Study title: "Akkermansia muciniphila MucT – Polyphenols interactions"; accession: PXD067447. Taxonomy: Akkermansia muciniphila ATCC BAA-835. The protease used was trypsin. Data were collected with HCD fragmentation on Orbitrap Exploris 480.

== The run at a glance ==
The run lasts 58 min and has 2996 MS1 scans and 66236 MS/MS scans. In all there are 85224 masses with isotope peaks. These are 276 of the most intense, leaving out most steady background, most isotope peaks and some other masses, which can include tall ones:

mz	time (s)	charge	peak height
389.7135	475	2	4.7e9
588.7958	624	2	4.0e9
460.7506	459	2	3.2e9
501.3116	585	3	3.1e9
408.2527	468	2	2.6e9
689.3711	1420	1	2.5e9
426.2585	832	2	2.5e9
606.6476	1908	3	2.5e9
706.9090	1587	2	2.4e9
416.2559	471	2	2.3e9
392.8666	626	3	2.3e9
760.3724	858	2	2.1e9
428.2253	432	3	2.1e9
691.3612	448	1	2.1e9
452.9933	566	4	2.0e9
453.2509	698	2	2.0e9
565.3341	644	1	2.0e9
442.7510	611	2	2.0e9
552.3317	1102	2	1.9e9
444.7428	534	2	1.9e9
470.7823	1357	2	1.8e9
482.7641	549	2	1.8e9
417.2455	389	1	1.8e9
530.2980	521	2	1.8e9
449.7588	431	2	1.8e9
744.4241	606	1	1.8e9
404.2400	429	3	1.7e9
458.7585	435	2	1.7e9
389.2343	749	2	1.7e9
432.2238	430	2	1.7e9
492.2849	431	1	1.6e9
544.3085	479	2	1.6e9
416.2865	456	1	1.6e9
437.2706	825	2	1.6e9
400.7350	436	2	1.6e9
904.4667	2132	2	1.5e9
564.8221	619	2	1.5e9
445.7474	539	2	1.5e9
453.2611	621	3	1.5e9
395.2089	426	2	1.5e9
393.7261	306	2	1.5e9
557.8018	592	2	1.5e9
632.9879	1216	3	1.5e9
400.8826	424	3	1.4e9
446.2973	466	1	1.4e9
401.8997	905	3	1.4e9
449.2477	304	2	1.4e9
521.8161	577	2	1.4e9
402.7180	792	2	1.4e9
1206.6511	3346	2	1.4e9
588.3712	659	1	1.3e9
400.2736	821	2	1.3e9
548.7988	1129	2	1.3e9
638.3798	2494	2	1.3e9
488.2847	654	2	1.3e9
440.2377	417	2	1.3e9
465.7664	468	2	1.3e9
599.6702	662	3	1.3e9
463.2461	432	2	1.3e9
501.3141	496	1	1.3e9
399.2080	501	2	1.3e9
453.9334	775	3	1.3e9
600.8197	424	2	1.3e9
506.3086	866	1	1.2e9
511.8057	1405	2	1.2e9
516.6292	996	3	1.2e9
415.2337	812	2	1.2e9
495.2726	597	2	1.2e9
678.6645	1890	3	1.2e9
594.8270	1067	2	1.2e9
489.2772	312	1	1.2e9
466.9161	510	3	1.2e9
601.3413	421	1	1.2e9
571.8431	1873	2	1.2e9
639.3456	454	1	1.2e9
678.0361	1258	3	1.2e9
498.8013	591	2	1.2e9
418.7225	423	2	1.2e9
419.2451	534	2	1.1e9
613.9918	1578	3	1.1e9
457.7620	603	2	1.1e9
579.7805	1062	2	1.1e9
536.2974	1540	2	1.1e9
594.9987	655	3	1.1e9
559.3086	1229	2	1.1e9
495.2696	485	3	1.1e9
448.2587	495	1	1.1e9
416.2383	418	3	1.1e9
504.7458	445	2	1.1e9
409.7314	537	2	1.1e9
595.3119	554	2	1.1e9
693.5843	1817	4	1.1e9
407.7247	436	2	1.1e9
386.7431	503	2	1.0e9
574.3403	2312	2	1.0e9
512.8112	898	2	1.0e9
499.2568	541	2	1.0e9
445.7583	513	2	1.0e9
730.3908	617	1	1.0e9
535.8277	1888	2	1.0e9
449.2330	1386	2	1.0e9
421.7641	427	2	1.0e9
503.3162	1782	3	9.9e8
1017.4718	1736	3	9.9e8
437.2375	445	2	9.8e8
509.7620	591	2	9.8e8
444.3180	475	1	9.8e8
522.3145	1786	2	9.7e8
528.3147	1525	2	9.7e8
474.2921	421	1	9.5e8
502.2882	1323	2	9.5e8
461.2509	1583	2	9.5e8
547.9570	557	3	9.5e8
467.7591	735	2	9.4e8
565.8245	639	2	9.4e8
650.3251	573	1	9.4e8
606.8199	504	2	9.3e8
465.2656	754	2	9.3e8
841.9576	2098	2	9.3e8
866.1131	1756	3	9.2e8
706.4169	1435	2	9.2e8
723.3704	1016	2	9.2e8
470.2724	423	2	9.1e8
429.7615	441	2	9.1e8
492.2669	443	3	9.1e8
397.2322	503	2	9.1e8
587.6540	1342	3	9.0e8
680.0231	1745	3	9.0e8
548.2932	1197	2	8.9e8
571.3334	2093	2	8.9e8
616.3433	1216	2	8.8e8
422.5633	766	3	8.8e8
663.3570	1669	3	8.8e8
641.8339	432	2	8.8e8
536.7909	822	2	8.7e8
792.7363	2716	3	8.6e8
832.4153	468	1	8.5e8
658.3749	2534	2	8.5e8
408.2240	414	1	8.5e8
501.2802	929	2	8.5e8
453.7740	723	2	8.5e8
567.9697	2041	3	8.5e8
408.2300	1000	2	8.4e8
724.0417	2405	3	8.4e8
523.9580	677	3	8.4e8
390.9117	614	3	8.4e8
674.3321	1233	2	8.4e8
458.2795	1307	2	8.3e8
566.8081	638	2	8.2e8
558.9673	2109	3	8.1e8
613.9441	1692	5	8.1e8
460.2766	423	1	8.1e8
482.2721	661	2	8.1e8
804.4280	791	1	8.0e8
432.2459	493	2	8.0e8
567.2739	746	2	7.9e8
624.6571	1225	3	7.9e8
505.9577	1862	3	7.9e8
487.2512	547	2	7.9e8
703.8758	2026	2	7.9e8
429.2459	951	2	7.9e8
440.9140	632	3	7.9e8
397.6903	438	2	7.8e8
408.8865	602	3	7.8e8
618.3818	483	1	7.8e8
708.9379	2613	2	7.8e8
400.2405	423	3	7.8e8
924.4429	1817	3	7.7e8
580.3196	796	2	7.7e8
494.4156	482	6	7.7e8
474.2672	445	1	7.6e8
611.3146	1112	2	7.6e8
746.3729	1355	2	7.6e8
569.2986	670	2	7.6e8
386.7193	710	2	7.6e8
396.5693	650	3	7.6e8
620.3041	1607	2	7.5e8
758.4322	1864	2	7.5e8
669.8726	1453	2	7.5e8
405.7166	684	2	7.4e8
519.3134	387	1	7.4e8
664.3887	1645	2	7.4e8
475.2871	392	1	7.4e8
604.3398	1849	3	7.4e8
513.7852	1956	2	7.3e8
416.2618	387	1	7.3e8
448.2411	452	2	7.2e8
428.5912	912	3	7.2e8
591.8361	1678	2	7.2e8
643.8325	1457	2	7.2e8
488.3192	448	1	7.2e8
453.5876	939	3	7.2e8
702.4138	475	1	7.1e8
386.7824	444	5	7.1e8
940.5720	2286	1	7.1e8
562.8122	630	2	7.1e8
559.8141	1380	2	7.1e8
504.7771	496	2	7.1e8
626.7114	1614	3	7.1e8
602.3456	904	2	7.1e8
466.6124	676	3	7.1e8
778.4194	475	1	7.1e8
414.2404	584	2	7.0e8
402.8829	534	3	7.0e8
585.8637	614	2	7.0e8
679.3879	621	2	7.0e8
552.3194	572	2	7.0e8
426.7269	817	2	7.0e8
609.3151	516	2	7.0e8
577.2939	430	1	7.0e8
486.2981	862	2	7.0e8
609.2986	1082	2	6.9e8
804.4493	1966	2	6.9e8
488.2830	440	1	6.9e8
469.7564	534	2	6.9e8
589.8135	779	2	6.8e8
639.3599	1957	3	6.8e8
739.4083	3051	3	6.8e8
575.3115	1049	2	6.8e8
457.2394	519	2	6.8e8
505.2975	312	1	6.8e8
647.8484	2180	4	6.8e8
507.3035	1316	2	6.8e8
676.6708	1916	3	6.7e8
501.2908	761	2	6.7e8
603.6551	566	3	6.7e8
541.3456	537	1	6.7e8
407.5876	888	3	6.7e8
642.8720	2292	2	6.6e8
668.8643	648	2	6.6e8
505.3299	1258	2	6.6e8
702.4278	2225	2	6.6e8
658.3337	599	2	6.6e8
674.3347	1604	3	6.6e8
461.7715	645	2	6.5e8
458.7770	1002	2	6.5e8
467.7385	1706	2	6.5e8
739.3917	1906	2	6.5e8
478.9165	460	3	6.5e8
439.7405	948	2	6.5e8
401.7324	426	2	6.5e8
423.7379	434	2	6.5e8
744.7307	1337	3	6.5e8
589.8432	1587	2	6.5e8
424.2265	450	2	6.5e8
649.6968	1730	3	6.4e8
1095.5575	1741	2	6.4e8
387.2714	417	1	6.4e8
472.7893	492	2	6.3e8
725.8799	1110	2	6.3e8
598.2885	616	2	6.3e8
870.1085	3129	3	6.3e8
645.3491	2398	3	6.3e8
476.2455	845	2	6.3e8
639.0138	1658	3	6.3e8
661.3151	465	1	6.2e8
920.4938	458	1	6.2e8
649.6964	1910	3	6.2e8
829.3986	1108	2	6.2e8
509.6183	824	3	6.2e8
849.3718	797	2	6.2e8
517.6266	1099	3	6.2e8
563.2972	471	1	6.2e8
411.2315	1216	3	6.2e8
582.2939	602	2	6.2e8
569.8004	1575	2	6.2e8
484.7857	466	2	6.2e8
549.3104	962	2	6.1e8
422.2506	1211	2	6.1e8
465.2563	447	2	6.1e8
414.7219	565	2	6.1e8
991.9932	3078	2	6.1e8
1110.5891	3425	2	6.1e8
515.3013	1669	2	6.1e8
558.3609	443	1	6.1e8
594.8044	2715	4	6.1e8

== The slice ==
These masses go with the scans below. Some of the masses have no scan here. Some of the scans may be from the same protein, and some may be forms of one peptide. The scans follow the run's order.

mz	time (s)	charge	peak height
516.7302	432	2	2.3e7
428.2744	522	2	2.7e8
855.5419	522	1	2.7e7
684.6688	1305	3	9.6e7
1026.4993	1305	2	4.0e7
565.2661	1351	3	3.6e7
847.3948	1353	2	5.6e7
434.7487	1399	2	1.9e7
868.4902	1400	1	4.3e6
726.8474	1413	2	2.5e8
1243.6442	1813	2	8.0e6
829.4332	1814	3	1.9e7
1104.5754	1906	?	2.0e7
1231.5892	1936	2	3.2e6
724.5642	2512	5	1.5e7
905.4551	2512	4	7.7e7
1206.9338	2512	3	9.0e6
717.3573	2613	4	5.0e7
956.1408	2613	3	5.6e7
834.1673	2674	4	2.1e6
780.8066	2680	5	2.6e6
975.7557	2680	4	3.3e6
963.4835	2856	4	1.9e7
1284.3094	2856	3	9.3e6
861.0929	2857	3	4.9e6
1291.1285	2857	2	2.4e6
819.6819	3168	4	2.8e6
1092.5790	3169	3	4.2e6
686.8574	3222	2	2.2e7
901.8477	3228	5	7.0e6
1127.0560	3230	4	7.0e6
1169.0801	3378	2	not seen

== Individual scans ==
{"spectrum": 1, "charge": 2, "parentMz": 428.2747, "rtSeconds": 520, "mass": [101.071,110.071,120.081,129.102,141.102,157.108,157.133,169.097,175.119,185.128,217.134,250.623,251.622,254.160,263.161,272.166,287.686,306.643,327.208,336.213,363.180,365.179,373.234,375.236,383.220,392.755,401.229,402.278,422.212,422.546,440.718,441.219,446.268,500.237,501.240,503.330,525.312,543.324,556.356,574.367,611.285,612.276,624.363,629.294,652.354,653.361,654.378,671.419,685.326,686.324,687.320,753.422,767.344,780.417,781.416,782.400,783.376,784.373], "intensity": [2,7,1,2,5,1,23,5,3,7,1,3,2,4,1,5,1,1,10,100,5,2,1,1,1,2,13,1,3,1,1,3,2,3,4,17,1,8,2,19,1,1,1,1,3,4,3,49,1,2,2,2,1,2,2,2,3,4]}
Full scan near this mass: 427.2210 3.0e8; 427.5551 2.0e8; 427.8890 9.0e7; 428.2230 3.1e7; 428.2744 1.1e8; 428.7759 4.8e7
Marked peaks:
402.278,y3 +VRK
503.330,y4 +T
574.367,y5 +A
287.686,y5^2
671.419,y6 +P
336.213,y6^2
392.755,y7^2 +L
185.128,b2 +AL
129.102,y1-H2O
556.356,y5-H2O
327.208,y6-H2O^2
157.133,a2
141.102,PA-CO internal
169.097,PA internal
525.312,PATVR internal
Leading candidate: ALPATVRK - firm
Further peaks fit a co-eluting peptide: RPFPPGQHGMR (3+, m/z 427.22): y1 175.119, b2 254.160, y3 363.180, b3 401.229, y4 500.237, b6 652.354, b7 780.417

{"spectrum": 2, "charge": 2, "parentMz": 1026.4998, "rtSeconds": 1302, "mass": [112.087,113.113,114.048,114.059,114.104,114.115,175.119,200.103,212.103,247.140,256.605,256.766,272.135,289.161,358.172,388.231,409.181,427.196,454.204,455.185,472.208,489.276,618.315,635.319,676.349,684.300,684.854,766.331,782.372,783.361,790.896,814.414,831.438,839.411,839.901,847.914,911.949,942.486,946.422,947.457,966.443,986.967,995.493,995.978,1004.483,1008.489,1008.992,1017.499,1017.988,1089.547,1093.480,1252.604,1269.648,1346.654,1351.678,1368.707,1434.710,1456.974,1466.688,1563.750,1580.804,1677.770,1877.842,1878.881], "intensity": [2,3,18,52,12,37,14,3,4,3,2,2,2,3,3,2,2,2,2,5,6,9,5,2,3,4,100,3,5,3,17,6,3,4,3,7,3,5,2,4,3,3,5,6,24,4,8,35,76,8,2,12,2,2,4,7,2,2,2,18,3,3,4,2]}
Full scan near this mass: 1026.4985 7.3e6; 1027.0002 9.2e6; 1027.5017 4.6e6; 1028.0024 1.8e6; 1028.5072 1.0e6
Marked peaks:
175.119,y1 +R
289.161,y2 +N
388.231,y3 +V
489.276,y4 +T
618.315,y5 +E
831.438,y7 +GR
1269.648,y10 +YFQ
635.319,y10^2
1368.707,y11 +V
684.854,y11^2
1580.804,y13 +PD
790.896,y13^2
847.914,y14^2 +N
911.949,y15^2 +Q
947.457,y16^2 +A
358.172,b4
472.208,b5 +N
684.300,b7 +PD
783.361,b8 +V
946.422,b9 +Y
1093.480,b10 +F
1563.750,b14
782.372,b14^2
1877.842,b17 +TVN
272.135,y2-NH3
814.414,y7-NH3
942.486,y8-NH3
1089.547,y9-NH3
1252.604,y10-NH3
1351.678,y11-NH3
676.349,y11-NH3^2
1466.688,y12-NH3
1677.770,y14-NH3
839.411,y14-NH3^2
212.103,b3-H2O
454.204,b5-H2O
455.185,b5-NH3
766.331,b8-NH3
1017.499,prec-H2O^2
1017.988,prec-NH3^2
200.103,AQ internal
112.087,Imm-R-NH3
Leading candidate: GTAQNPDVYFQGRETVNR - firm

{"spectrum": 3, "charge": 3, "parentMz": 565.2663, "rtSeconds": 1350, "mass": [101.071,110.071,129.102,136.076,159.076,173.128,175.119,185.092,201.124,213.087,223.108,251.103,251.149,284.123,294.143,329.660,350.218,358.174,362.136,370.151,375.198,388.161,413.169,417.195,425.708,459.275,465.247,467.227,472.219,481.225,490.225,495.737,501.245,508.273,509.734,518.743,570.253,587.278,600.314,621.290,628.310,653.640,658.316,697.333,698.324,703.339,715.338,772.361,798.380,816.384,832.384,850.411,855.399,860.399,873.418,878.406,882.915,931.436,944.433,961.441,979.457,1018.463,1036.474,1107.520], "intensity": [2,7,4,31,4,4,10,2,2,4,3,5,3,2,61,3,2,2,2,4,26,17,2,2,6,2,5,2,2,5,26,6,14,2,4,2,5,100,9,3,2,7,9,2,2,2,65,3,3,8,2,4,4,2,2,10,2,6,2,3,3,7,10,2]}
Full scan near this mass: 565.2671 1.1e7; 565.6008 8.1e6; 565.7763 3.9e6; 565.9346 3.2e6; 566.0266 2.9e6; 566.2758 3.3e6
Marked peaks:
175.119,y1 +R
375.198,y3 +AE
490.225,y4 +D
587.278,y5 +P
294.143,y5^2
658.316,y6 +A
329.660,y6^2
816.384,y8 +TG
251.103,b2 +SY
388.161,b3 +H
501.245,b4 +L
600.314,b5 +V
715.338,b6 +D
358.174,b6^2
878.406,b7 +Y
979.457,b8 +T
1036.474,b9 +G
518.743,b9^2
472.219,y4-H2O
570.253,y5-NH3
798.380,y8-H2O
370.151,b3-H2O
697.333,b6-H2O
860.399,b7-H2O
961.441,b8-H2O
481.225,b8-H2O^2
1018.463,b9-H2O
509.734,b9-H2O^2
223.108,a2
850.411,a7
159.076,TG internal
185.092,PD-CO internal
213.087,PD internal
251.149,HL internal
284.123,APD internal
350.218,HLV internal
413.169,PDAE internal
465.247,HLVD internal
110.071,Imm-H
136.076,Imm-Y
Leading candidate: SYHLVDYTGAPDAER - firm

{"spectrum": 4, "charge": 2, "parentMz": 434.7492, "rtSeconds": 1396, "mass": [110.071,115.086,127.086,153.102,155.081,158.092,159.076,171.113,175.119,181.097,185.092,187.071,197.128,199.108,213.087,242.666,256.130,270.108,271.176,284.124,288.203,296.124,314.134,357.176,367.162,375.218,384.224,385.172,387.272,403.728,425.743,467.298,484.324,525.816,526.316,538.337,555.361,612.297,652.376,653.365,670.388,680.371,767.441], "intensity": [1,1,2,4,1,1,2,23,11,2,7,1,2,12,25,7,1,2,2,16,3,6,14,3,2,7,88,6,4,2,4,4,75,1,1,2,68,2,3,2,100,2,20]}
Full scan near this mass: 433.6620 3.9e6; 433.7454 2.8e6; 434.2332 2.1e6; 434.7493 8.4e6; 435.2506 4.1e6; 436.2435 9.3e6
Marked peaks:
175.119,y1 +R
288.203,y2 +L
387.272,y3 +V
484.324,y4 +P
242.666,y4^2
555.361,y5 +A
670.388,y6 +D
767.441,y7 +P
384.224,y7^2
199.108,b2 +TP
314.134,b3 +D
385.172,b4 +A
158.092,y1-NH3
271.176,y2-NH3
467.298,y4-NH3
538.337,y5-NH3
652.376,y6-H2O
653.365,y6-NH3
375.218,y7-H2O^2
181.097,b2-H2O
296.124,b3-H2O
367.162,b4-H2O
171.113,a2
357.176,a4
425.743,prec-H2O^2
159.076,DA-CO internal
185.092,PD-CO internal
187.071,DA internal
197.128,PV internal
213.087,PD internal
284.124,PDA internal
Leading candidate: TPDAPVLR - firm

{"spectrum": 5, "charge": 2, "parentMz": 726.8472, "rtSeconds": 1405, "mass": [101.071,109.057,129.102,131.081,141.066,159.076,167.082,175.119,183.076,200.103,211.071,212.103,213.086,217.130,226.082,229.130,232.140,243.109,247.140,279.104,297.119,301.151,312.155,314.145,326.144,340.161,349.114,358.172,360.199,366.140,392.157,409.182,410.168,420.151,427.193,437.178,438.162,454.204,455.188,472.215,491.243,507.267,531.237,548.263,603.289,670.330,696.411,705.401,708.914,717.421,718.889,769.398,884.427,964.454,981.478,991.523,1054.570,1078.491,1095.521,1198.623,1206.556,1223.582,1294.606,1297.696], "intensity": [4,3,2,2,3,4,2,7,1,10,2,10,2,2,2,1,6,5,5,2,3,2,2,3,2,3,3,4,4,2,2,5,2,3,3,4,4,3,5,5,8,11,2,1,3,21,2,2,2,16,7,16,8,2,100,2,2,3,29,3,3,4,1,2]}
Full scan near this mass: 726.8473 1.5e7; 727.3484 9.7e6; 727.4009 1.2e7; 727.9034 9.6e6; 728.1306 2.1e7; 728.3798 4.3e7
Compared with scan 2, this peptide measures about 599.31 Da lighter. Recurring here: that scan's b4, b5 and y1. Moved by the same mass, divided by the ion's charge: that scan's y10 to 670.330 (y5 here), y11 to 769.398 (y6 here), y13 to 981.478 (y8 here), y13^2 to 491.243 (y8^2 here), y14^2 to 548.263 (y9^2 here).
Marked peaks:
175.119,y1 +R
232.140,y2 +G
360.199,y3 +Q
507.267,y4 +F
670.330,y5 +Y
769.398,y6 +V
884.427,y7 +D
981.478,y8 +P
491.243,y8^2
1095.521,y9 +N
548.263,y9^2
1223.582,y10 +Q
1294.606,y11 +A
159.076,b2 +GT
358.172,b4 +AQ
472.215,b5 +N
964.454,y8-NH3
1078.491,y9-NH3
1206.556,y10-NH3
603.289,y10-H2O^2
141.066,b2-H2O
212.103,b3-H2O
340.161,b4-H2O
454.204,b5-H2O
455.188,b5-NH3
131.081,a2
200.103,AQ internal
213.086,PD internal
243.109,QN internal
301.151,TAQ internal
312.155,PDV internal
314.145,AQN internal
101.071,Imm-Q
Leading candidate: GTAQNPDVYFQGR - firm

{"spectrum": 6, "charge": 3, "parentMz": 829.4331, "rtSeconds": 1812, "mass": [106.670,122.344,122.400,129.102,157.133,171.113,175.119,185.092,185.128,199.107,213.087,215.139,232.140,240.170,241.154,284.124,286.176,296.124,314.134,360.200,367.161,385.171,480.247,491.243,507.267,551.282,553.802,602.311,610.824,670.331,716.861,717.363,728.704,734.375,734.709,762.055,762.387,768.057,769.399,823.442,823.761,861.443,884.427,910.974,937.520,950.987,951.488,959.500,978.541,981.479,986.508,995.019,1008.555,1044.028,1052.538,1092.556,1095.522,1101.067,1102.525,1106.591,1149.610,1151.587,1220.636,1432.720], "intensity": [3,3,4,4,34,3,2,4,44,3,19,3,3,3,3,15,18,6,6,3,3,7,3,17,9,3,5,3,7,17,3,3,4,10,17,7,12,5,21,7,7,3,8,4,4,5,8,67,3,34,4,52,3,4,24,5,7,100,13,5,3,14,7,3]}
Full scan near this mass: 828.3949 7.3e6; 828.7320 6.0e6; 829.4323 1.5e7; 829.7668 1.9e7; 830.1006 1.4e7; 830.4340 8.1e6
Relative to scan 5, this peptide measures about 1033.60 Da heavier. Recurring here: scan 5's y3, y4, y5, y6, y7, y8, y8^2 and y9.
Marked peaks:
175.119,y1 +R
232.140,y2 +G
360.200,y3 +Q
507.267,y4 +F
670.331,y5 +Y
769.399,y6 +V
884.427,y7 +D
981.479,y8 +P
491.243,y8^2
1095.522,y9 +N
861.443,y15^2
910.974,y16^2 +V
959.500,y17^2 +P
995.019,y18^2 +A
1052.538,y19^2 +D
1101.067,y20^2 +P
734.375,y20^3
1151.587,y21^2 +T
768.057,y21^3
185.128,b2 +AL
286.176,b3 +T
950.987,y17-NH3^2
986.508,y18-NH3^2
1044.028,y19-NH3^2
480.247,b5-H2O
551.282,b6-H2O
157.133,a2
823.761,prec-NH3^3
171.113,TP-CO internal
185.092,PD-CO internal
199.107,TP internal
213.087,PD internal
215.139,LT internal
284.124,PDA internal
296.124,TPD-H2O internal
314.134,TPD internal
385.171,TPDA internal
734.709,y20^3 iso1
951.488,y17-NH3^2 iso1
Leading candidate: ALTPDAPVLRGTAQNPDVYFQGR - firm

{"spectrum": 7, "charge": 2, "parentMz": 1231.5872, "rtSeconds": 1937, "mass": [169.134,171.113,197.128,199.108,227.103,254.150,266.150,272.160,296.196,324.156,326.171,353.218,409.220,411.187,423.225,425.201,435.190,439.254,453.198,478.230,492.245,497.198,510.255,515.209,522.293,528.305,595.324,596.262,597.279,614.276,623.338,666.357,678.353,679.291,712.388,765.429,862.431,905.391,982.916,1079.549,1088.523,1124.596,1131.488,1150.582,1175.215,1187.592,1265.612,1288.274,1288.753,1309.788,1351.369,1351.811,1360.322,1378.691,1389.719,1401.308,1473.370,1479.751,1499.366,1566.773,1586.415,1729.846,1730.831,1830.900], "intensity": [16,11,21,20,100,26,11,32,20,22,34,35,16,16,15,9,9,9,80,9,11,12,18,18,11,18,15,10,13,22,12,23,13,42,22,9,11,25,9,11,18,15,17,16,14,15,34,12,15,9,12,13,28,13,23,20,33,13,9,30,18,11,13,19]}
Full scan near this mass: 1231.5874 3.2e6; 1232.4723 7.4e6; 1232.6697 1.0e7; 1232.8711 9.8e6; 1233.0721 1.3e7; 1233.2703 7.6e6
Marked peaks:
409.220,y3 +AYR
595.324,y5 +SV
666.357,y6 +A
765.429,y7 +V
1079.549,y10 +NEA
1150.582,y11 +A
1265.612,y12 +D
1378.691,y13 +I
1479.751,y14 +T
1566.773,y15 +S
1729.846,y16 +Y
1830.900,y17 +T
515.209,b5-H2O
614.276,b6-H2O
453.198,TYST internal
Leading candidate: SDQTTVTYSTIDANEAVASVAYR - firm

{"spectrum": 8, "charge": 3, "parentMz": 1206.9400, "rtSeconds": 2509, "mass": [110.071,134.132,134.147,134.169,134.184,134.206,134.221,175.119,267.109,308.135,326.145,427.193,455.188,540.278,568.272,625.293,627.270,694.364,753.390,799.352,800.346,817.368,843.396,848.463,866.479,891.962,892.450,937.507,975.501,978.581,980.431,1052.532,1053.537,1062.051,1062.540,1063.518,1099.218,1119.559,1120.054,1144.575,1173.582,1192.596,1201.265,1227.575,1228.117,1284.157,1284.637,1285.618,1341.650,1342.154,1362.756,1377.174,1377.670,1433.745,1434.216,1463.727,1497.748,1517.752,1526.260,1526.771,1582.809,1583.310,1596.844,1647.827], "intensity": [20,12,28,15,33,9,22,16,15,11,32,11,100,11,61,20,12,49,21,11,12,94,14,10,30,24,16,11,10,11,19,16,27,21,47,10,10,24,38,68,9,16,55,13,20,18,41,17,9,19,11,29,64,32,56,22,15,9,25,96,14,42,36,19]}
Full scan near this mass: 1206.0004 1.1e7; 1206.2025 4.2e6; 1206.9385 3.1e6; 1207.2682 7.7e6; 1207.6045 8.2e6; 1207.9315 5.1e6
Marked peaks:
175.119,y1 +R
694.364,y5
1062.051,y17^2
1119.559,y18^2 +D
1227.575,y20^2 +TD
1341.650,y22^2 +DI
1377.174,y23^2 +A
1497.748,y25^2 +KI
1526.260,y26^2 +G
1582.809,y27^2 +I
326.145,b3 +TSH
455.188,b4 +E
568.272,b5 +I
625.293,b6 +G
753.390,b7 +K
866.479,b8 +I
937.507,b9 +A
1052.532,b10 +D
1063.518,b20^2
1053.537,y17-NH3^2
1517.752,y26-NH3^2
308.135,b3-H2O
848.463,b8-H2O
427.193,a4
540.278,a5
1201.265,prec-NH3^3
110.071,Imm-H
1120.054,y18^2 iso1
1342.154,y22^2 iso1
1377.670,y23^2 iso1
1583.310,y27^2 iso1
Leading candidate: TSHEIGKIADITDDTLNGMIKQEWLDSFRER - good

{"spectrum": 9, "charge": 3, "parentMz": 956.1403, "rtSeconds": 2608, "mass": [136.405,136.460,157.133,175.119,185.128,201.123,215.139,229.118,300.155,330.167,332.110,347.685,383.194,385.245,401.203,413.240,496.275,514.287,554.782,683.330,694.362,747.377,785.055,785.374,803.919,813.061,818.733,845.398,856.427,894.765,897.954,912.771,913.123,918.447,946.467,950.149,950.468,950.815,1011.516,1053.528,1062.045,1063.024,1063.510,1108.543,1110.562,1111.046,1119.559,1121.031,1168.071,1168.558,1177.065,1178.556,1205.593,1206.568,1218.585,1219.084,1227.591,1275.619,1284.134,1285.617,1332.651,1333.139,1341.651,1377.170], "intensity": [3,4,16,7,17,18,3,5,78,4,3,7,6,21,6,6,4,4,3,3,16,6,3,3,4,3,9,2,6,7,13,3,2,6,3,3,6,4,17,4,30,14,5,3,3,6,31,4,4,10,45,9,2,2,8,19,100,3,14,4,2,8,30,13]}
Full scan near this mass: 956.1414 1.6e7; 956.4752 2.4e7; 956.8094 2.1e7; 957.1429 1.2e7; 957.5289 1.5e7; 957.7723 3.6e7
Against scan 8, this peptide measures about 752.40 Da lighter. Shared peaks include that scan's y1, y5, y17^2, y18^2, y20^2, y22^2 and y23^2.
Marked peaks:
175.119,y1 +R
694.362,y5
347.685,y5^2
1108.543,y8 +WLD
554.782,y8^2
683.330,y10^2 +QE
747.377,y11^2 +K
803.919,y12^2 +I
897.954,y14^2 +GM
1011.516,y16^2 +LN
1062.045,y17^2 +T
1119.559,y18^2 +D
1177.065,y19^2 +D
1227.591,y20^2 +T
1284.134,y21^2 +I
856.427,y21^3
1341.651,y22^2 +D
894.765,y22^3
1377.170,y23^2 +A
918.447,y23^3
185.128,b2 +IA
300.155,b3 +D
413.240,b4 +I
514.287,b5 +T
845.398,b8 +DDT
946.467,y15-NH3^2
1053.528,y17-NH3^2
1111.046,y18-NH3^2
1168.071,y19-H2O^2
1168.558,y19-NH3^2
1218.585,y20-H2O^2
1219.084,y20-NH3^2
1275.619,y21-NH3^2
1332.651,y22-H2O^2
1333.139,y22-NH3^2
496.275,b5-H2O
157.133,a2
385.245,a4
950.468,prec-NH3^3
201.123,DI-CO internal
215.139,IT internal
229.118,DI internal
330.167,DIT internal
332.110,TDD internal
401.203,ADIT internal
Leading candidate: IADITDDTLNGMIKQEWLDSFRER - firm

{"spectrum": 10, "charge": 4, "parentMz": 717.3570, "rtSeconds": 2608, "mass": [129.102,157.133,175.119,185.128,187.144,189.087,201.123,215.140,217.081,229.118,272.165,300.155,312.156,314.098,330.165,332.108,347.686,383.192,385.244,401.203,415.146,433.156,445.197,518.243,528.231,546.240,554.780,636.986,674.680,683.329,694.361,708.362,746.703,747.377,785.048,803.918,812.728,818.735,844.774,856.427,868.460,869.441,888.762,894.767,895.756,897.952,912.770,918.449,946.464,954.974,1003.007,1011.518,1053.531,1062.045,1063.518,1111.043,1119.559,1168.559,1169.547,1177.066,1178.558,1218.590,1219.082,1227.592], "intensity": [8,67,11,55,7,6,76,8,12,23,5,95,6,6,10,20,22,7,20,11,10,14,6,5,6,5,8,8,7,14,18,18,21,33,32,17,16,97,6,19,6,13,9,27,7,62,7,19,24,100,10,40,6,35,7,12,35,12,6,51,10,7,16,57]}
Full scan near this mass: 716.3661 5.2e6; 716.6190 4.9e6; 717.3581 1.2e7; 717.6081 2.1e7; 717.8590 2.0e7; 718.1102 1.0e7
The same neutral mass as scan 9, at another charge and at about the same time. Shared peaks include scan 9's y16^2, y17^2, y18^2, y19^2, y20^2, y21^3, y22^3 and y23^3.
Marked peaks:
175.119,y1 +R
694.361,y5
347.686,y5^2
554.780,y8^2 +WLD
683.329,y10^2 +QE
747.377,y11^2 +K
803.918,y12^2 +I
869.441,y13^2 +M
897.952,y14^2 +G
954.974,y15^2 +N
636.986,y15^3
1011.518,y16^2 +L
674.680,y16^3
1062.045,y17^2 +T
708.362,y17^3
1119.559,y18^2 +D
746.703,y18^3
1177.066,y19^2 +D
785.048,y19^3
1227.592,y20^2 +T
818.735,y20^3
856.427,y21^3 +I
894.767,y22^3 +D
918.449,y23^3 +A
185.128,b2 +IA
300.155,b3 +D
946.464,y15-NH3^2
1003.007,y16-NH3^2
1053.531,y17-NH3^2
1111.043,y18-NH3^2
1168.559,y19-NH3^2
1218.590,y20-H2O^2
1219.082,y20-NH3^2
157.133,a2
187.144,IT-CO internal
189.087,TD-CO internal
201.123,DI-CO internal
215.140,IT internal
217.081,TD internal
229.118,DI internal
312.156,DIT-H2O internal
314.098,TDD-H2O internal
330.165,DIT internal
332.108,TDD internal
401.203,ADIT internal
433.156,TDDT internal
Leading candidate: IADITDDTLNGMIKQEWLDSFRER - firm

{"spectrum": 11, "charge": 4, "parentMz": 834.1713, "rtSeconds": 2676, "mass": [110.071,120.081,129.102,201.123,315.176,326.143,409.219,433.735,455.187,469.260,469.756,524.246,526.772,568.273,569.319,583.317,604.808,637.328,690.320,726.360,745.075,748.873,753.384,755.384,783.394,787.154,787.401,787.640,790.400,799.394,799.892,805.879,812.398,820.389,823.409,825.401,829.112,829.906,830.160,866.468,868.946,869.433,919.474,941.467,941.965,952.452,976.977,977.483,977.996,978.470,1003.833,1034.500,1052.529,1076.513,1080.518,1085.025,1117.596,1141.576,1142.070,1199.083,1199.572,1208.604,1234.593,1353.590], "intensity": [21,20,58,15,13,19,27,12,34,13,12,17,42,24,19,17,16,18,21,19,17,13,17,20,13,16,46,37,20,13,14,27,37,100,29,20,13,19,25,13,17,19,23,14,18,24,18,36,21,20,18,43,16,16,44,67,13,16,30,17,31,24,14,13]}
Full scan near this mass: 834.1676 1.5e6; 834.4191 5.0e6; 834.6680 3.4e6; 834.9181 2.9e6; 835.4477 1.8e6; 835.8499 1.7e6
Compared with scan 8, the neutral mass is about 285.14 Da lighter. The peaks in common include that scan's b3, b4, b5, b7, b8 and b10. Shifted by that mass, divided by the ion's charge: that scan's y5 to 409.219 (y3 here), y17^2 to 919.474 (y15^2 here), y18^2 to 976.977 (y16^2 here), y20^2 to 1085.025 (y18^2 here), y22^2 to 1199.083 (y20^2 here).
Marked peaks:
409.219,y3 +SFR
524.246,y4 +D
637.328,y5 +L
823.409,y6 +W
952.452,y7 +E
1080.518,y8 +Q
1208.604,y9 +K
604.808,y9^2
755.384,y12^2 +GMI
812.398,y13^2 +N
868.946,y14^2 +L
919.474,y15^2 +T
976.977,y16^2 +D
1034.500,y17^2 +D
1085.025,y18^2 +T
1141.576,y19^2 +I
1199.083,y20^2 +D
1234.593,y21^2 +A
326.143,b3 +TSH
455.187,b4 +E
568.273,b5 +I
753.384,b7 +GK
866.468,b8 +I
433.735,b8^2
469.260,b9^2 +A
1052.529,b10 +D
526.772,b10^2
583.317,b11^2 +I
748.873,b14^2 +TDD
799.394,b15^2 +T
941.467,b18^2 +LNG
1076.513,y18-NH3^2
829.906,prec-NH3^4
110.071,Imm-H
120.081,Imm-F
799.892,b15^2 iso1
830.160,prec-NH3^4 iso1
941.965,b18^2 iso1
977.483,y16^2 iso1
1142.070,y19^2 iso1
Leading candidate: TSHEIGKIADITDDTLNGMIKQEWLDSFR - firm

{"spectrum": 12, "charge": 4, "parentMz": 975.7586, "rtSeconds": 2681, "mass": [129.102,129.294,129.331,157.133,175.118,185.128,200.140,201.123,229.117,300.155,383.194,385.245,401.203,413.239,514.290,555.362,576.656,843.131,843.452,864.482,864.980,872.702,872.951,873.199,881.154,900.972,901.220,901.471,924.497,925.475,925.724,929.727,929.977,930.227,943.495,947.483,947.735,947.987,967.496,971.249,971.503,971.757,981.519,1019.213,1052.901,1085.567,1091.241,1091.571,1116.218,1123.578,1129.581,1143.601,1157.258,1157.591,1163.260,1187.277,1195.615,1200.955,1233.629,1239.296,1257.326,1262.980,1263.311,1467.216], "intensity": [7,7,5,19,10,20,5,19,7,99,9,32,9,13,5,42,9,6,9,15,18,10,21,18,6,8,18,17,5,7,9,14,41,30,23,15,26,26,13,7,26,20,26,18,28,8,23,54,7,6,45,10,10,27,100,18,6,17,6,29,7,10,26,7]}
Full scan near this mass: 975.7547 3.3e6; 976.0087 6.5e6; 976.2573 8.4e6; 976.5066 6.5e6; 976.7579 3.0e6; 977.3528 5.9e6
Against scan 9, this peptide measures about 1033.61 Da heavier. The peaks in common include that scan's b2, b3, b4, b5 and y1. Moved by the same mass, divided by the ion's charge: that scan's y5^2 to 864.482 (y15^2 here), y21^3 to 1200.955 (y31^3 here), y22^3 to 1239.296 (y32^3 here), y23^3 to 1262.980 (y33^3 here).
Marked peaks:
175.118,y1 +R
555.362,y5
864.482,y15^2
576.656,y15^3
843.131,y21^3
924.497,y23^3 +MI
943.495,y24^3 +G
981.519,y25^3 +N
1019.213,y26^3 +L
1052.901,y27^3 +T
1091.241,y28^3 +D
1129.581,y29^3 +D
1163.260,y30^3 +T
1200.955,y31^3 +I
900.972,y31^4
1239.296,y32^3 +D
929.727,y32^4
1262.980,y33^3 +A
947.483,y33^4
185.128,b2 +IA
300.155,b3 +D
413.239,b4 +I
514.290,b5 +T
157.133,a2
385.245,a4
971.249,prec-H2O^4
971.503,prec-NH3^4
201.123,DI-CO internal
229.117,DI internal
383.194,DAPV internal
401.203,ADIT internal
864.980,y15^2 iso1
901.220,y31^4 iso1
901.471,y31^4 iso2
929.977,y32^4 iso1
930.227,y32^4 iso2
947.735,y33^4 iso1
947.987,y33^4 iso2
971.757,prec-NH3^4 iso1
1091.571,y28^3 iso1
1263.311,y33^3 iso1
Leading candidate: IADITDDTLNGMIKQEWLDSFRERALTPDAPVLR - good

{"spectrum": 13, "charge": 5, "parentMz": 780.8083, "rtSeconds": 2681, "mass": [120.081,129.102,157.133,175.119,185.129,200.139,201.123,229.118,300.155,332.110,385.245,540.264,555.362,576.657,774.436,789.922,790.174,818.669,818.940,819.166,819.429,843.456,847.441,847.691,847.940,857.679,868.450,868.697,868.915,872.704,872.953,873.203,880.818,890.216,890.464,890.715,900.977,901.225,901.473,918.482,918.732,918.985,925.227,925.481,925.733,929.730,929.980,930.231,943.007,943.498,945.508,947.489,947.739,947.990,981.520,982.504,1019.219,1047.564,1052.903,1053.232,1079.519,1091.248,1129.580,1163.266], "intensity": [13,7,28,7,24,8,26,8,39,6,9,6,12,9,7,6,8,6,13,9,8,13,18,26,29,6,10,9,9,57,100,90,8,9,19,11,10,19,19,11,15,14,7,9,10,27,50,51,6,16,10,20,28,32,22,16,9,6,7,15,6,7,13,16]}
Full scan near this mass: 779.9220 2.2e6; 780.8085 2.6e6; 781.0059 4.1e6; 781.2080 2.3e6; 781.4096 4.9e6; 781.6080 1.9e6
Same neutral mass as scan 12, in a different charge state and at about the same time. Shared peaks include scan 12's y15^3, y24^3, y25^3, y26^3, y27^3, y28^3, y29^3 and y30^3.
Marked peaks:
175.119,y1 +R
555.362,y5
576.657,y15^3
880.818,y22^3
943.498,y24^3 +GM
981.520,y25^3 +N
1019.219,y26^3 +L
1052.903,y27^3 +T
1091.248,y28^3 +D
1129.580,y29^3 +D
1163.266,y30^3 +T
185.129,b2 +IA
300.155,b3 +D
157.133,a2
332.110,TDD internal
120.081,Imm-F
1053.232,y27^3 iso1
Leading candidate: IADITDDTLNGMIKQEWLDSFRERALTPDAPVLR - good

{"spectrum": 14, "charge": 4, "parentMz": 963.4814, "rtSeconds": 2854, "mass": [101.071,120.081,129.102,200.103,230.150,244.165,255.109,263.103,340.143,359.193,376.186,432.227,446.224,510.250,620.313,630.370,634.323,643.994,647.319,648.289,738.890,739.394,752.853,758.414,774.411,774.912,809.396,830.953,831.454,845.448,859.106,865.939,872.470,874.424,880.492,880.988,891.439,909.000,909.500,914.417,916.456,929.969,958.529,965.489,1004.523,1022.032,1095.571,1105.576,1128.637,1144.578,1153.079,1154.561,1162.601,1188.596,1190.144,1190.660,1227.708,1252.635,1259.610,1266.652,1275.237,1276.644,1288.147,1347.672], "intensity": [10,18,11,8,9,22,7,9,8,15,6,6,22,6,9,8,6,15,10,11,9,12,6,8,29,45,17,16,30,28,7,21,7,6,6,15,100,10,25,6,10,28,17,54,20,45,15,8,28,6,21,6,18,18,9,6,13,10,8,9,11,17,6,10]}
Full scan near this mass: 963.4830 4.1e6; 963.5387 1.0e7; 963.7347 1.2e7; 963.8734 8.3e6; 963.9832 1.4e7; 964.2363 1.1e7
Marked peaks:
244.165,y2 +PK
432.227,y4 +GM
647.319,y6 +TN
891.439,y8 +PF
446.224,y8^2
1004.523,y9 +L
1105.576,y10 +T
1162.601,y11 +G
1276.644,y12 +N
1347.672,y13 +A
230.150,b2 +TK
359.193,b3 +E
914.417,b9
752.853,b14^2
809.396,b15^2 +I
865.939,b16^2 +I
929.969,b17^2 +Q
620.313,b17^3
965.489,b18^2 +A
643.994,b18^3
1022.032,b19^2 +L
1095.571,b20^2 +F
1153.079,b21^2 +D
1188.596,b22^2 +A
1252.635,b23^2 +Q
1288.147,b24^2 +A
859.106,b24^3
129.102,y1-H2O
1144.578,y11-H2O
1259.610,y12-NH3
200.103,QA internal
263.103,FD internal
376.186,LFD internal
101.071,Imm-Q
120.081,Imm-F
Leading candidate: TKEPGSQGEPLHQDIIQALFDAQANGTLPFTNGMPK - firm

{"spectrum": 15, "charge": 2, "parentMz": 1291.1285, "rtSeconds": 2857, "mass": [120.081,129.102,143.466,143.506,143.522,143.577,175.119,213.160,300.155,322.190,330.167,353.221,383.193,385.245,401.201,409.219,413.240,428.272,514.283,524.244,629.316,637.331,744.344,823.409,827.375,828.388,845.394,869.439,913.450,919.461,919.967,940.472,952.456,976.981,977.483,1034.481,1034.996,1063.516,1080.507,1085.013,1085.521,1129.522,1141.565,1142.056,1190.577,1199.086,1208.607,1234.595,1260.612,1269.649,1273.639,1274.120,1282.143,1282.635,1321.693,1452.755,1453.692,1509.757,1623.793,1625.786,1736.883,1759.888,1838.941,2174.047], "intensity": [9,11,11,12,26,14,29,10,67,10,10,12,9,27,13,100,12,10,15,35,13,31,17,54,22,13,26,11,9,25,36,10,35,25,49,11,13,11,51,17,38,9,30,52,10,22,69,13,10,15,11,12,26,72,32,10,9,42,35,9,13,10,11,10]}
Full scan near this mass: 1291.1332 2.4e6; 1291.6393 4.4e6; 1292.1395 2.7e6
Compared with scan 10, this peptide measures about 285.16 Da lighter. The peaks in common include that scan's b3 and y1. Shifted by that mass, divided by the ion's charge: that scan's y17^2 to 919.461 (y15^2 here), y18^2 to 976.981 (y16^2 here), y19^2 to 1034.481 (y17^2 here), y20^2 to 1085.013 (y18^2 here).
Marked peaks:
175.119,y1 +R
322.190,y2 +F
409.219,y3 +S
524.244,y4 +D
637.331,y5 +L
823.409,y6 +W
952.456,y7 +E
1080.507,y8 +Q
1208.607,y9 +K
1321.693,y10 +I
1452.755,y11 +M
1509.757,y12 +G
1623.793,y13 +N
1736.883,y14 +L
919.461,y15^2 +T
976.981,y16^2 +D
1034.481,y17^2 +D
1085.013,y18^2 +T
1141.565,y19^2 +I
1199.086,y20^2 +D
1234.595,y21^2 +A
300.155,b3 +IAD
413.240,b4 +I
514.283,b5 +T
629.316,b6 +D
744.344,b7 +D
845.394,b8 +T
1129.522,b11 +LNG
1190.577,y9-H2O
827.375,b8-H2O
940.472,b9-H2O
385.245,a4
1282.143,prec-H2O^2
1282.635,prec-NH3^2
330.167,DIT internal
401.201,ADIT internal
120.081,Imm-F
919.967,y15^2 iso1
977.483,y16^2 iso1
1085.521,y18^2 iso1
Leading candidate: IADITDDTLNGMIKQEWLDSFR - good

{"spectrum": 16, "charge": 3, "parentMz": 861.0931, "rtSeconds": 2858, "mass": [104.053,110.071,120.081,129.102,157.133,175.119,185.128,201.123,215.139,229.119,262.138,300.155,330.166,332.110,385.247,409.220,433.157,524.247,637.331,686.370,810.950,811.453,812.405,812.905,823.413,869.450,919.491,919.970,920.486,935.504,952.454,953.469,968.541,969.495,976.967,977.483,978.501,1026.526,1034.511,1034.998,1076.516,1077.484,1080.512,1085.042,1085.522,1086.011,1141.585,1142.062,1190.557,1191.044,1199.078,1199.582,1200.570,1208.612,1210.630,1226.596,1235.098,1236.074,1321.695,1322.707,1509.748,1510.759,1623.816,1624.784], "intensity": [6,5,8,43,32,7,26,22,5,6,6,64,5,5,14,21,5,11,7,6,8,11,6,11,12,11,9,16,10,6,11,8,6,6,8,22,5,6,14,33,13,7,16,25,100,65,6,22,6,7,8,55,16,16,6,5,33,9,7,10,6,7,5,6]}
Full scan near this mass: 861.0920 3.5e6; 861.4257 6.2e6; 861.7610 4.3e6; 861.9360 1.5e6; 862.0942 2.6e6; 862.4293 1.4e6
The same neutral mass as scan 15, in a different charge state and at about the same time. Recurring here: that scan's y7, y8, y9, y10, y12, y13, y16^2 and y20^2.
Marked peaks:
175.119,y1 +R
409.220,y3 +SF
524.247,y4 +D
637.331,y5 +L
823.413,y6 +W
952.454,y7 +E
1080.512,y8 +Q
1208.612,y9 +K
1321.695,y10 +I
1509.748,y12 +GM
1623.816,y13 +N
812.405,y13^2
976.967,y16^2 +DTL
1034.511,y17^2 +D
1199.078,y20^2 +DIT
185.128,b2 +IA
300.155,b3 +D
1076.516,y18-NH3^2
1190.557,y20-NH3^2
157.133,a2
330.166,DIT internal
332.110,TDD internal
433.157,TDDT internal
104.053,Imm-M
120.081,Imm-F
812.905,y13^2 iso1
1322.707,y10 iso1
1510.759,y12 iso1
Leading candidate: IADITDDTLNGMIKQEWLDSFR - firm

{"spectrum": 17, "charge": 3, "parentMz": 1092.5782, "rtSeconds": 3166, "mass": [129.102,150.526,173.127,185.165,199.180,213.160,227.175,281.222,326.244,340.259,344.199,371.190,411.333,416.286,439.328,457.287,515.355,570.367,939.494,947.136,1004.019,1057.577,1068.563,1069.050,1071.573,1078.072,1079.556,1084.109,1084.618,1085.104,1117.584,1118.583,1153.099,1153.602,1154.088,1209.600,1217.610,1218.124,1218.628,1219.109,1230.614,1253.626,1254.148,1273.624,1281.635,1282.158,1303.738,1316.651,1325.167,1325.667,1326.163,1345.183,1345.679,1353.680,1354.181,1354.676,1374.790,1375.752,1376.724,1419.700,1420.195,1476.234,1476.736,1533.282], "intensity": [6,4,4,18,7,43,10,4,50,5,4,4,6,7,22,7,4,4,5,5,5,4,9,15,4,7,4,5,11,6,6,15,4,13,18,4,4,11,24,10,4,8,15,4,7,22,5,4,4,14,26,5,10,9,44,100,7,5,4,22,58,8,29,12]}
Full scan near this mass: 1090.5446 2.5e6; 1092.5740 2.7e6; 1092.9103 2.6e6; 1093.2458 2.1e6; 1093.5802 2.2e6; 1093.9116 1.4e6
Marked peaks:
416.286,y4
515.355,y5 +V
1117.584,y20^2
1153.099,y21^2 +A
1217.610,y22^2 +E
1325.167,y25^2 +SGA
1353.680,y26^2 +G
213.160,b2 +VI
326.244,b3 +I
439.328,b4 +L
570.367,b5 +M
129.102,y1-H2O
1316.651,y25-NH3^2
185.165,a2
411.333,a4
340.259,IIL internal
371.190,AEAV internal
Leading candidate: VIILMGSGAEAVEETVEAMMTRENAKVGVLK - good

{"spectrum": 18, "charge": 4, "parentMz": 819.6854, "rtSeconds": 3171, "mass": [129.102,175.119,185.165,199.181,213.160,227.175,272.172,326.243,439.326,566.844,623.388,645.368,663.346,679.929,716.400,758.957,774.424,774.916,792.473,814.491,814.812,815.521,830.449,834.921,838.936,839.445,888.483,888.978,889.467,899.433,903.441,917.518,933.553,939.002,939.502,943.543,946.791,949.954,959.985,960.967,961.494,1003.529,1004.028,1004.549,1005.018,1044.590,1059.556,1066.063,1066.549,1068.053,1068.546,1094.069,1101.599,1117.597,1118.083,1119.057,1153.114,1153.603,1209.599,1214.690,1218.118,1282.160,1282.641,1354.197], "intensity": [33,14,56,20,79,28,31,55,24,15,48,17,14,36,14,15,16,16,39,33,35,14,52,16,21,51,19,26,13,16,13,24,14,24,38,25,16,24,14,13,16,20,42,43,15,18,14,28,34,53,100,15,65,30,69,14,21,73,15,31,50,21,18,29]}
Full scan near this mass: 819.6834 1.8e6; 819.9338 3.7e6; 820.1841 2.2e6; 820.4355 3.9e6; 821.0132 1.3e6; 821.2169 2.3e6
The same neutral mass as scan 17, in a different charge state and at about the same time. The peaks in common include scan 17's b2, b3, b4, y20^2 and y21^2.
Marked peaks:
774.424,y14^2
838.936,y15^2 +E
888.483,y16^2 +V
939.002,y17^2 +T
1003.529,y18^2 +E
1068.053,y19^2 +E
1117.597,y20^2 +V
1153.114,y21^2 +A
1059.556,y30^3
213.160,b2 +VI
326.243,b3 +I
439.326,b4 +L
129.102,y1-H2O
185.165,a2
888.978,y16^2 iso1
939.502,y17^2 iso1
1004.028,y18^2 iso1
1068.546,y19^2 iso1
Leading candidate: VIILMGSGAEAVEETVEAMMTRENAKVGVLK - good

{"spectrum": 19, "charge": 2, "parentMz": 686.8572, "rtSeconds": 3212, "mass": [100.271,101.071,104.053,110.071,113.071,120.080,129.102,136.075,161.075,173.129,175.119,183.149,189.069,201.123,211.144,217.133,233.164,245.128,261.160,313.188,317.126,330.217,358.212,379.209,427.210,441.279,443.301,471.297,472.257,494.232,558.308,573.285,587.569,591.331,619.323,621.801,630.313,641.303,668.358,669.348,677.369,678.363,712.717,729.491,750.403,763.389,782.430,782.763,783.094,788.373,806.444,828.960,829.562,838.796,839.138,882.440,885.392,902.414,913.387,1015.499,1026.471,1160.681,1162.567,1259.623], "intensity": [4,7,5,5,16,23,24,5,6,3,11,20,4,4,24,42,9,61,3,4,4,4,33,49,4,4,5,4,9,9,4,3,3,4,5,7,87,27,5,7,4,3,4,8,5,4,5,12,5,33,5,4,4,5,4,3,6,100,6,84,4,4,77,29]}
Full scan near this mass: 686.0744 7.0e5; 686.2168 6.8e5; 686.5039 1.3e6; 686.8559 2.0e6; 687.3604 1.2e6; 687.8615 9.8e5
Marked peaks:
175.119,y1 +R
379.209,y3 +GF
494.232,y4 +D
641.303,y5 +F
788.373,y6 +F
902.414,y7 +N
1015.499,y8 +I
1162.567,y9 +F
1259.623,y10 +P
630.313,y10^2
211.144,b2 +IP
358.212,b3 +F
471.297,b4 +I
885.392,y7-NH3
621.801,y10-NH3^2
183.149,a2
330.217,a3
443.301,a4
217.133,PF-CO internal
233.164,FI-CO internal
245.128,PF internal
261.160,FI internal
472.257,PFIN internal
619.323,PFINF internal
120.080,Imm-F
Leading candidate: IPFINFFDGFR - firm

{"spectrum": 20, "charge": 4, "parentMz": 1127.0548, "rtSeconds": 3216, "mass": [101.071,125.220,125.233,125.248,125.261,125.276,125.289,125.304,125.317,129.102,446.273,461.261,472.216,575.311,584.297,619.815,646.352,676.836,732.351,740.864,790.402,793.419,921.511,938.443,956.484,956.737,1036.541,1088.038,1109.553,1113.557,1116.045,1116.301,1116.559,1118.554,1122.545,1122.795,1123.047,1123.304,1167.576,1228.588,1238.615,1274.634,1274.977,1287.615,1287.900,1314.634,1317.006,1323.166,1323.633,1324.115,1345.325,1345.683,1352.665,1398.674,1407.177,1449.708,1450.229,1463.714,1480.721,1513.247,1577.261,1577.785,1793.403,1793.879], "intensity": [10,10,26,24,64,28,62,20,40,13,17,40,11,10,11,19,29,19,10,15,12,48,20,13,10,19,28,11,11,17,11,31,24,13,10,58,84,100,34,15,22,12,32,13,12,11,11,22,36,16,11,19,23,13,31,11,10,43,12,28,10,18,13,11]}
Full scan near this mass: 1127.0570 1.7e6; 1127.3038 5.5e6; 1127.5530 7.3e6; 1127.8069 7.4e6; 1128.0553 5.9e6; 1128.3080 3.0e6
Marked peaks:
446.273,y4
575.311,y5 +E
646.352,y6 +A
793.419,y7 +F
921.511,y8 +K
461.261,y8^2
1036.541,y9 +D
1167.576,y10 +M
584.297,y10^2
1238.615,y11 +A
619.815,y11^2
1352.665,y12 +N
676.836,y12^2
1480.721,y13 +Q
740.864,y13^2
790.402,y14^2 +V
1274.634,y33^3
1345.325,y35^3 +PD
1449.708,y38^3 +AQN
472.216,b5
1407.177,b25^2
938.443,b25^3
1463.714,b26^2 +I
1513.247,b27^2 +V
1577.261,b28^2 +Q
1113.557,b30^3 +NA
732.351,y13-NH3^2
1228.588,b21-NH3^2
1314.634,b23-NH3^2
1398.674,b25-NH3^2
1122.545,prec-H2O^4
1122.795,prec-NH3^4
101.071,Imm-Q
1123.047,prec-NH3^4 iso1
1123.304,prec-NH3^4 iso2
1274.977,y33^3 iso1
Leading candidate: GTAQNPDVYFQGRETVNRFYEATPAIVQNAMDKFAELTGR - good

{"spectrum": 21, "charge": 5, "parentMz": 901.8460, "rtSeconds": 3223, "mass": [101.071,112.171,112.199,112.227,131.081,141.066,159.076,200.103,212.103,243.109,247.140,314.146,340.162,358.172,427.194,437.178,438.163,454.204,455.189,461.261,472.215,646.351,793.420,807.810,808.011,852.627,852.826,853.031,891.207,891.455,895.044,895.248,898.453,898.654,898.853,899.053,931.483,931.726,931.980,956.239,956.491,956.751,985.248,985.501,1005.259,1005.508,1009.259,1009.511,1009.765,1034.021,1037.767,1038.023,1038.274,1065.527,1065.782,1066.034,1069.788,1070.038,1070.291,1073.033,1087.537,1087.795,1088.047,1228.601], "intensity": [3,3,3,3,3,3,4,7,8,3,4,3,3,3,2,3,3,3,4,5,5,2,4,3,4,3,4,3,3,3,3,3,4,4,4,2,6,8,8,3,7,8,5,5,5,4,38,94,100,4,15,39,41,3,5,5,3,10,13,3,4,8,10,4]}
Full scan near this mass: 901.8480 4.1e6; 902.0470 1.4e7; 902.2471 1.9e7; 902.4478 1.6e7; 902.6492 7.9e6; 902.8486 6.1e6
The same neutral mass as scan 20, at another charge and at about the same time. Shared peaks include scan 20's b5, y6, y7 and y8^2.
Marked peaks:
646.351,y6
793.420,y7 +F
461.261,y8^2 +K
159.076,b2 +GT
358.172,b4 +AQ
472.215,b5 +N
1073.033,y20-NH3^2
141.066,b2-H2O
212.103,b3-H2O
340.162,b4-H2O
454.204,b5-H2O
455.189,b5-NH3
131.081,a2
101.071,Imm-Q
Leading candidate: GTAQNPDVYFQGRETVNRFYEATPAIVQNAMDKFAELTGR - tentative

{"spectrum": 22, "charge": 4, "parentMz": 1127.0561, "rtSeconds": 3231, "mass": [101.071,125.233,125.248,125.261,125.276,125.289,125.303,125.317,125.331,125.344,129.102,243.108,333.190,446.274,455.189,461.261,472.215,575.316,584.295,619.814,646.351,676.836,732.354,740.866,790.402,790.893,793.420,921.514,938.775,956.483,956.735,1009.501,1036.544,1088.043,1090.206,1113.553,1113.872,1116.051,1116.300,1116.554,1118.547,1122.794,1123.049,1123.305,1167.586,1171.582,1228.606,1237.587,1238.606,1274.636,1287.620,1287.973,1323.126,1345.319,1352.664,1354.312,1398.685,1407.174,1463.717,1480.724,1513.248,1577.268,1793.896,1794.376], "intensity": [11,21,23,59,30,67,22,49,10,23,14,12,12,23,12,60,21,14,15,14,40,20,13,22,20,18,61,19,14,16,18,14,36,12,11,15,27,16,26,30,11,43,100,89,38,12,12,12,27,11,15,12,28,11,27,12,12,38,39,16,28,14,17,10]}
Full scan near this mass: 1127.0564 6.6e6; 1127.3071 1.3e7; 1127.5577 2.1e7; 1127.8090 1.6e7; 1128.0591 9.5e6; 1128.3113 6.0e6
Same precursor as scan 20 and at about the same time. Shared peaks include that scan's y10^2, y11^2, y12, y12^2, y13, y13^2, y14^2 and y33^3.
Marked peaks:
333.190,y3 +TGR
446.274,y4 +L
575.316,y5 +E
646.351,y6 +A
793.420,y7 +F
921.514,y8 +K
461.261,y8^2
1036.544,y9 +D
1167.586,y10 +M
584.295,y10^2
619.814,y11^2 +A
1352.664,y12 +N
676.836,y12^2
1480.724,y13 +Q
740.866,y13^2
790.402,y14^2 +V
1274.636,y33^3
472.215,b5
1323.126,b23^2
1407.174,b25^2 +PA
1463.717,b26^2 +I
1513.248,b27^2 +V
1577.268,b28^2 +Q
1113.553,b30^3 +NA
732.354,y13-NH3^2
455.189,b5-NH3
1122.794,prec-NH3^4
243.108,QN internal
101.071,Imm-Q
1123.049,prec-NH3^4 iso1
1123.305,prec-NH3^4 iso2
Leading candidate: GTAQNPDVYFQGRETVNRFYEATPAIVQNAMDKFAELTGR - good

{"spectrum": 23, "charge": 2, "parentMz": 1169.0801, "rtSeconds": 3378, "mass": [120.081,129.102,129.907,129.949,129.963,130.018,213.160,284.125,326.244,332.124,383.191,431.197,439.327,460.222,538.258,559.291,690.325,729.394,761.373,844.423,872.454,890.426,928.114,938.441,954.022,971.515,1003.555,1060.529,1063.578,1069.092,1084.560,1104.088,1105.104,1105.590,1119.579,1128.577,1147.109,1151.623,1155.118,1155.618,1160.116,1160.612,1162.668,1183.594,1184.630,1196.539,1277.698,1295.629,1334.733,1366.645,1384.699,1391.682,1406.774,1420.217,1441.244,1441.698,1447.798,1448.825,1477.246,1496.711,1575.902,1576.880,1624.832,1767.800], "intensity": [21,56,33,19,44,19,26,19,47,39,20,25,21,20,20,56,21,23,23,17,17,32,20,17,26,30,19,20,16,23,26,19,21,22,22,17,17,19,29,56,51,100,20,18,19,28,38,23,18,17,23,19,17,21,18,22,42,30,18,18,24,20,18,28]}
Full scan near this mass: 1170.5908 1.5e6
Relative to scan 18, the neutral mass is about 938.57 Da lighter. The peaks in common include scan 18's b2, b3 and b4.
Marked peaks:
538.258,y4
938.441,y8
1196.539,y10 +EE
1366.645,y12 +AV
1767.800,y17
213.160,b2 +VI
326.244,b3 +I
439.327,b4 +L
971.515,b10
Leading candidate: VIILMGSGAEAVEETVEAMMTR - good

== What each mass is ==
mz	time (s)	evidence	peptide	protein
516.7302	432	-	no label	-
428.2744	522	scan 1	ALPATVRK	Pyruvate flavodoxin/ferredoxin oxidoreductase domain protein (B2UQ98)
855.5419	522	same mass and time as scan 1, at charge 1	ALPATVRK	Pyruvate flavodoxin/ferredoxin oxidoreductase domain protein (B2UQ98)
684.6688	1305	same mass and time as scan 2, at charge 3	GTAQNPDVYFQGRETVNR	Pyruvate flavodoxin/ferredoxin oxidoreductase domain protein (B2UQ98)
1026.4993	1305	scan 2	GTAQNPDVYFQGRETVNR	Pyruvate flavodoxin/ferredoxin oxidoreductase domain protein (B2UQ98)
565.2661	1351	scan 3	SYHLVDYTGAPDAER	Pyruvate flavodoxin/ferredoxin oxidoreductase domain protein (B2UQ98)
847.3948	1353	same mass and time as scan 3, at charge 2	SYHLVDYTGAPDAER	Pyruvate flavodoxin/ferredoxin oxidoreductase domain protein (B2UQ98)
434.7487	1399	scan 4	TPDAPVLR	Pyruvate flavodoxin/ferredoxin oxidoreductase domain protein (B2UQ98)
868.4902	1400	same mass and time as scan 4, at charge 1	TPDAPVLR	Pyruvate flavodoxin/ferredoxin oxidoreductase domain protein (B2UQ98)
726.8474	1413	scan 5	GTAQNPDVYFQGR	Pyruvate flavodoxin/ferredoxin oxidoreductase domain protein (B2UQ98)
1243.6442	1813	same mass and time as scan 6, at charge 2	ALTPDAPVLRGTAQNPDVYFQGR	Pyruvate flavodoxin/ferredoxin oxidoreductase domain protein (B2UQ98)
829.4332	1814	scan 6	ALTPDAPVLRGTAQNPDVYFQGR	Pyruvate flavodoxin/ferredoxin oxidoreductase domain protein (B2UQ98)
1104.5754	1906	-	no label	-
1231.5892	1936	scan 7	SDQTTVTYSTIDANEAVASVAYR	Pyruvate flavodoxin/ferredoxin oxidoreductase domain protein (B2UQ98)
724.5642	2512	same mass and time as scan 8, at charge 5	TSHEIGKIADITDDTLNGMIKQEWLDSFRER	Pyruvate flavodoxin/ferredoxin oxidoreductase domain protein (B2UQ98)
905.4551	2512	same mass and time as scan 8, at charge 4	TSHEIGKIADITDDTLNGMIKQEWLDSFRER	Pyruvate flavodoxin/ferredoxin oxidoreductase domain protein (B2UQ98)
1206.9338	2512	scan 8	TSHEIGKIADITDDTLNGMIKQEWLDSFRER	Pyruvate flavodoxin/ferredoxin oxidoreductase domain protein (B2UQ98)
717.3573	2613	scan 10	IADITDDTLNGMIKQEWLDSFRER	Pyruvate flavodoxin/ferredoxin oxidoreductase domain protein (B2UQ98)
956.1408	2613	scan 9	IADITDDTLNGMIKQEWLDSFRER	Pyruvate flavodoxin/ferredoxin oxidoreductase domain protein (B2UQ98)
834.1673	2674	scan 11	TSHEIGKIADITDDTLNGMIKQEWLDSFR	Pyruvate flavodoxin/ferredoxin oxidoreductase domain protein (B2UQ98)
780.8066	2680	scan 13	IADITDDTLNGMIKQEWLDSFRERALTPDAPVLR	Pyruvate flavodoxin/ferredoxin oxidoreductase domain protein (B2UQ98)
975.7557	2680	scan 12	IADITDDTLNGMIKQEWLDSFRERALTPDAPVLR	Pyruvate flavodoxin/ferredoxin oxidoreductase domain protein (B2UQ98)
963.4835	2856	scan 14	TKEPGSQGEPLHQDIIQALFDAQANGTLPFTNGMPK	Pyruvate flavodoxin/ferredoxin oxidoreductase domain protein (B2UQ98)
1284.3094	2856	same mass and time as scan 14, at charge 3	TKEPGSQGEPLHQDIIQALFDAQANGTLPFTNGMPK	Pyruvate flavodoxin/ferredoxin oxidoreductase domain protein (B2UQ98)
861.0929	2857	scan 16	IADITDDTLNGMIKQEWLDSFR	Pyruvate flavodoxin/ferredoxin oxidoreductase domain protein (B2UQ98)
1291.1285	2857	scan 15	IADITDDTLNGMIKQEWLDSFR	Pyruvate flavodoxin/ferredoxin oxidoreductase domain protein (B2UQ98)
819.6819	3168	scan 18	VIILMGSGAEAVEETVEAMMTRENAKVGVLK	Pyruvate flavodoxin/ferredoxin oxidoreductase domain protein (B2UQ98)
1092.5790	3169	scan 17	VIILMGSGAEAVEETVEAMMTRENAKVGVLK	Pyruvate flavodoxin/ferredoxin oxidoreductase domain protein (B2UQ98)
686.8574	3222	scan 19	IPFINFFDGFR	Pyruvate flavodoxin/ferredoxin oxidoreductase domain protein (B2UQ98)
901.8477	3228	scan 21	GTAQNPDVYFQGRETVNRFYEATPAIVQNAMDKFAELTGR (uncertain)	Pyruvate flavodoxin/ferredoxin oxidoreductase domain protein (B2UQ98), if the peptide is right
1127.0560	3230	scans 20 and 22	GTAQNPDVYFQGRETVNRFYEATPAIVQNAMDKFAELTGR	Pyruvate flavodoxin/ferredoxin oxidoreductase domain protein (B2UQ98)
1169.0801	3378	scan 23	VIILMGSGAEAVEETVEAMMTR	Pyruvate flavodoxin/ferredoxin oxidoreductase domain protein (B2UQ98)

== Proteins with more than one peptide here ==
- Scans 1, 2, 3, 4, 5, 6, 7, 8, 9, 10, 11, 12, 13, 14, 15, 16, 17, 18, 19, 20, 22 and 23: 17 peptides of Pyruvate flavodoxin/ferredoxin oxidoreductase domain protein (Amuc_0799, B2UQ98). These scans cover residues 2-24, 169-306, 321-328 and 335-370 of its 1192 residues. Scan 21 may belong here too.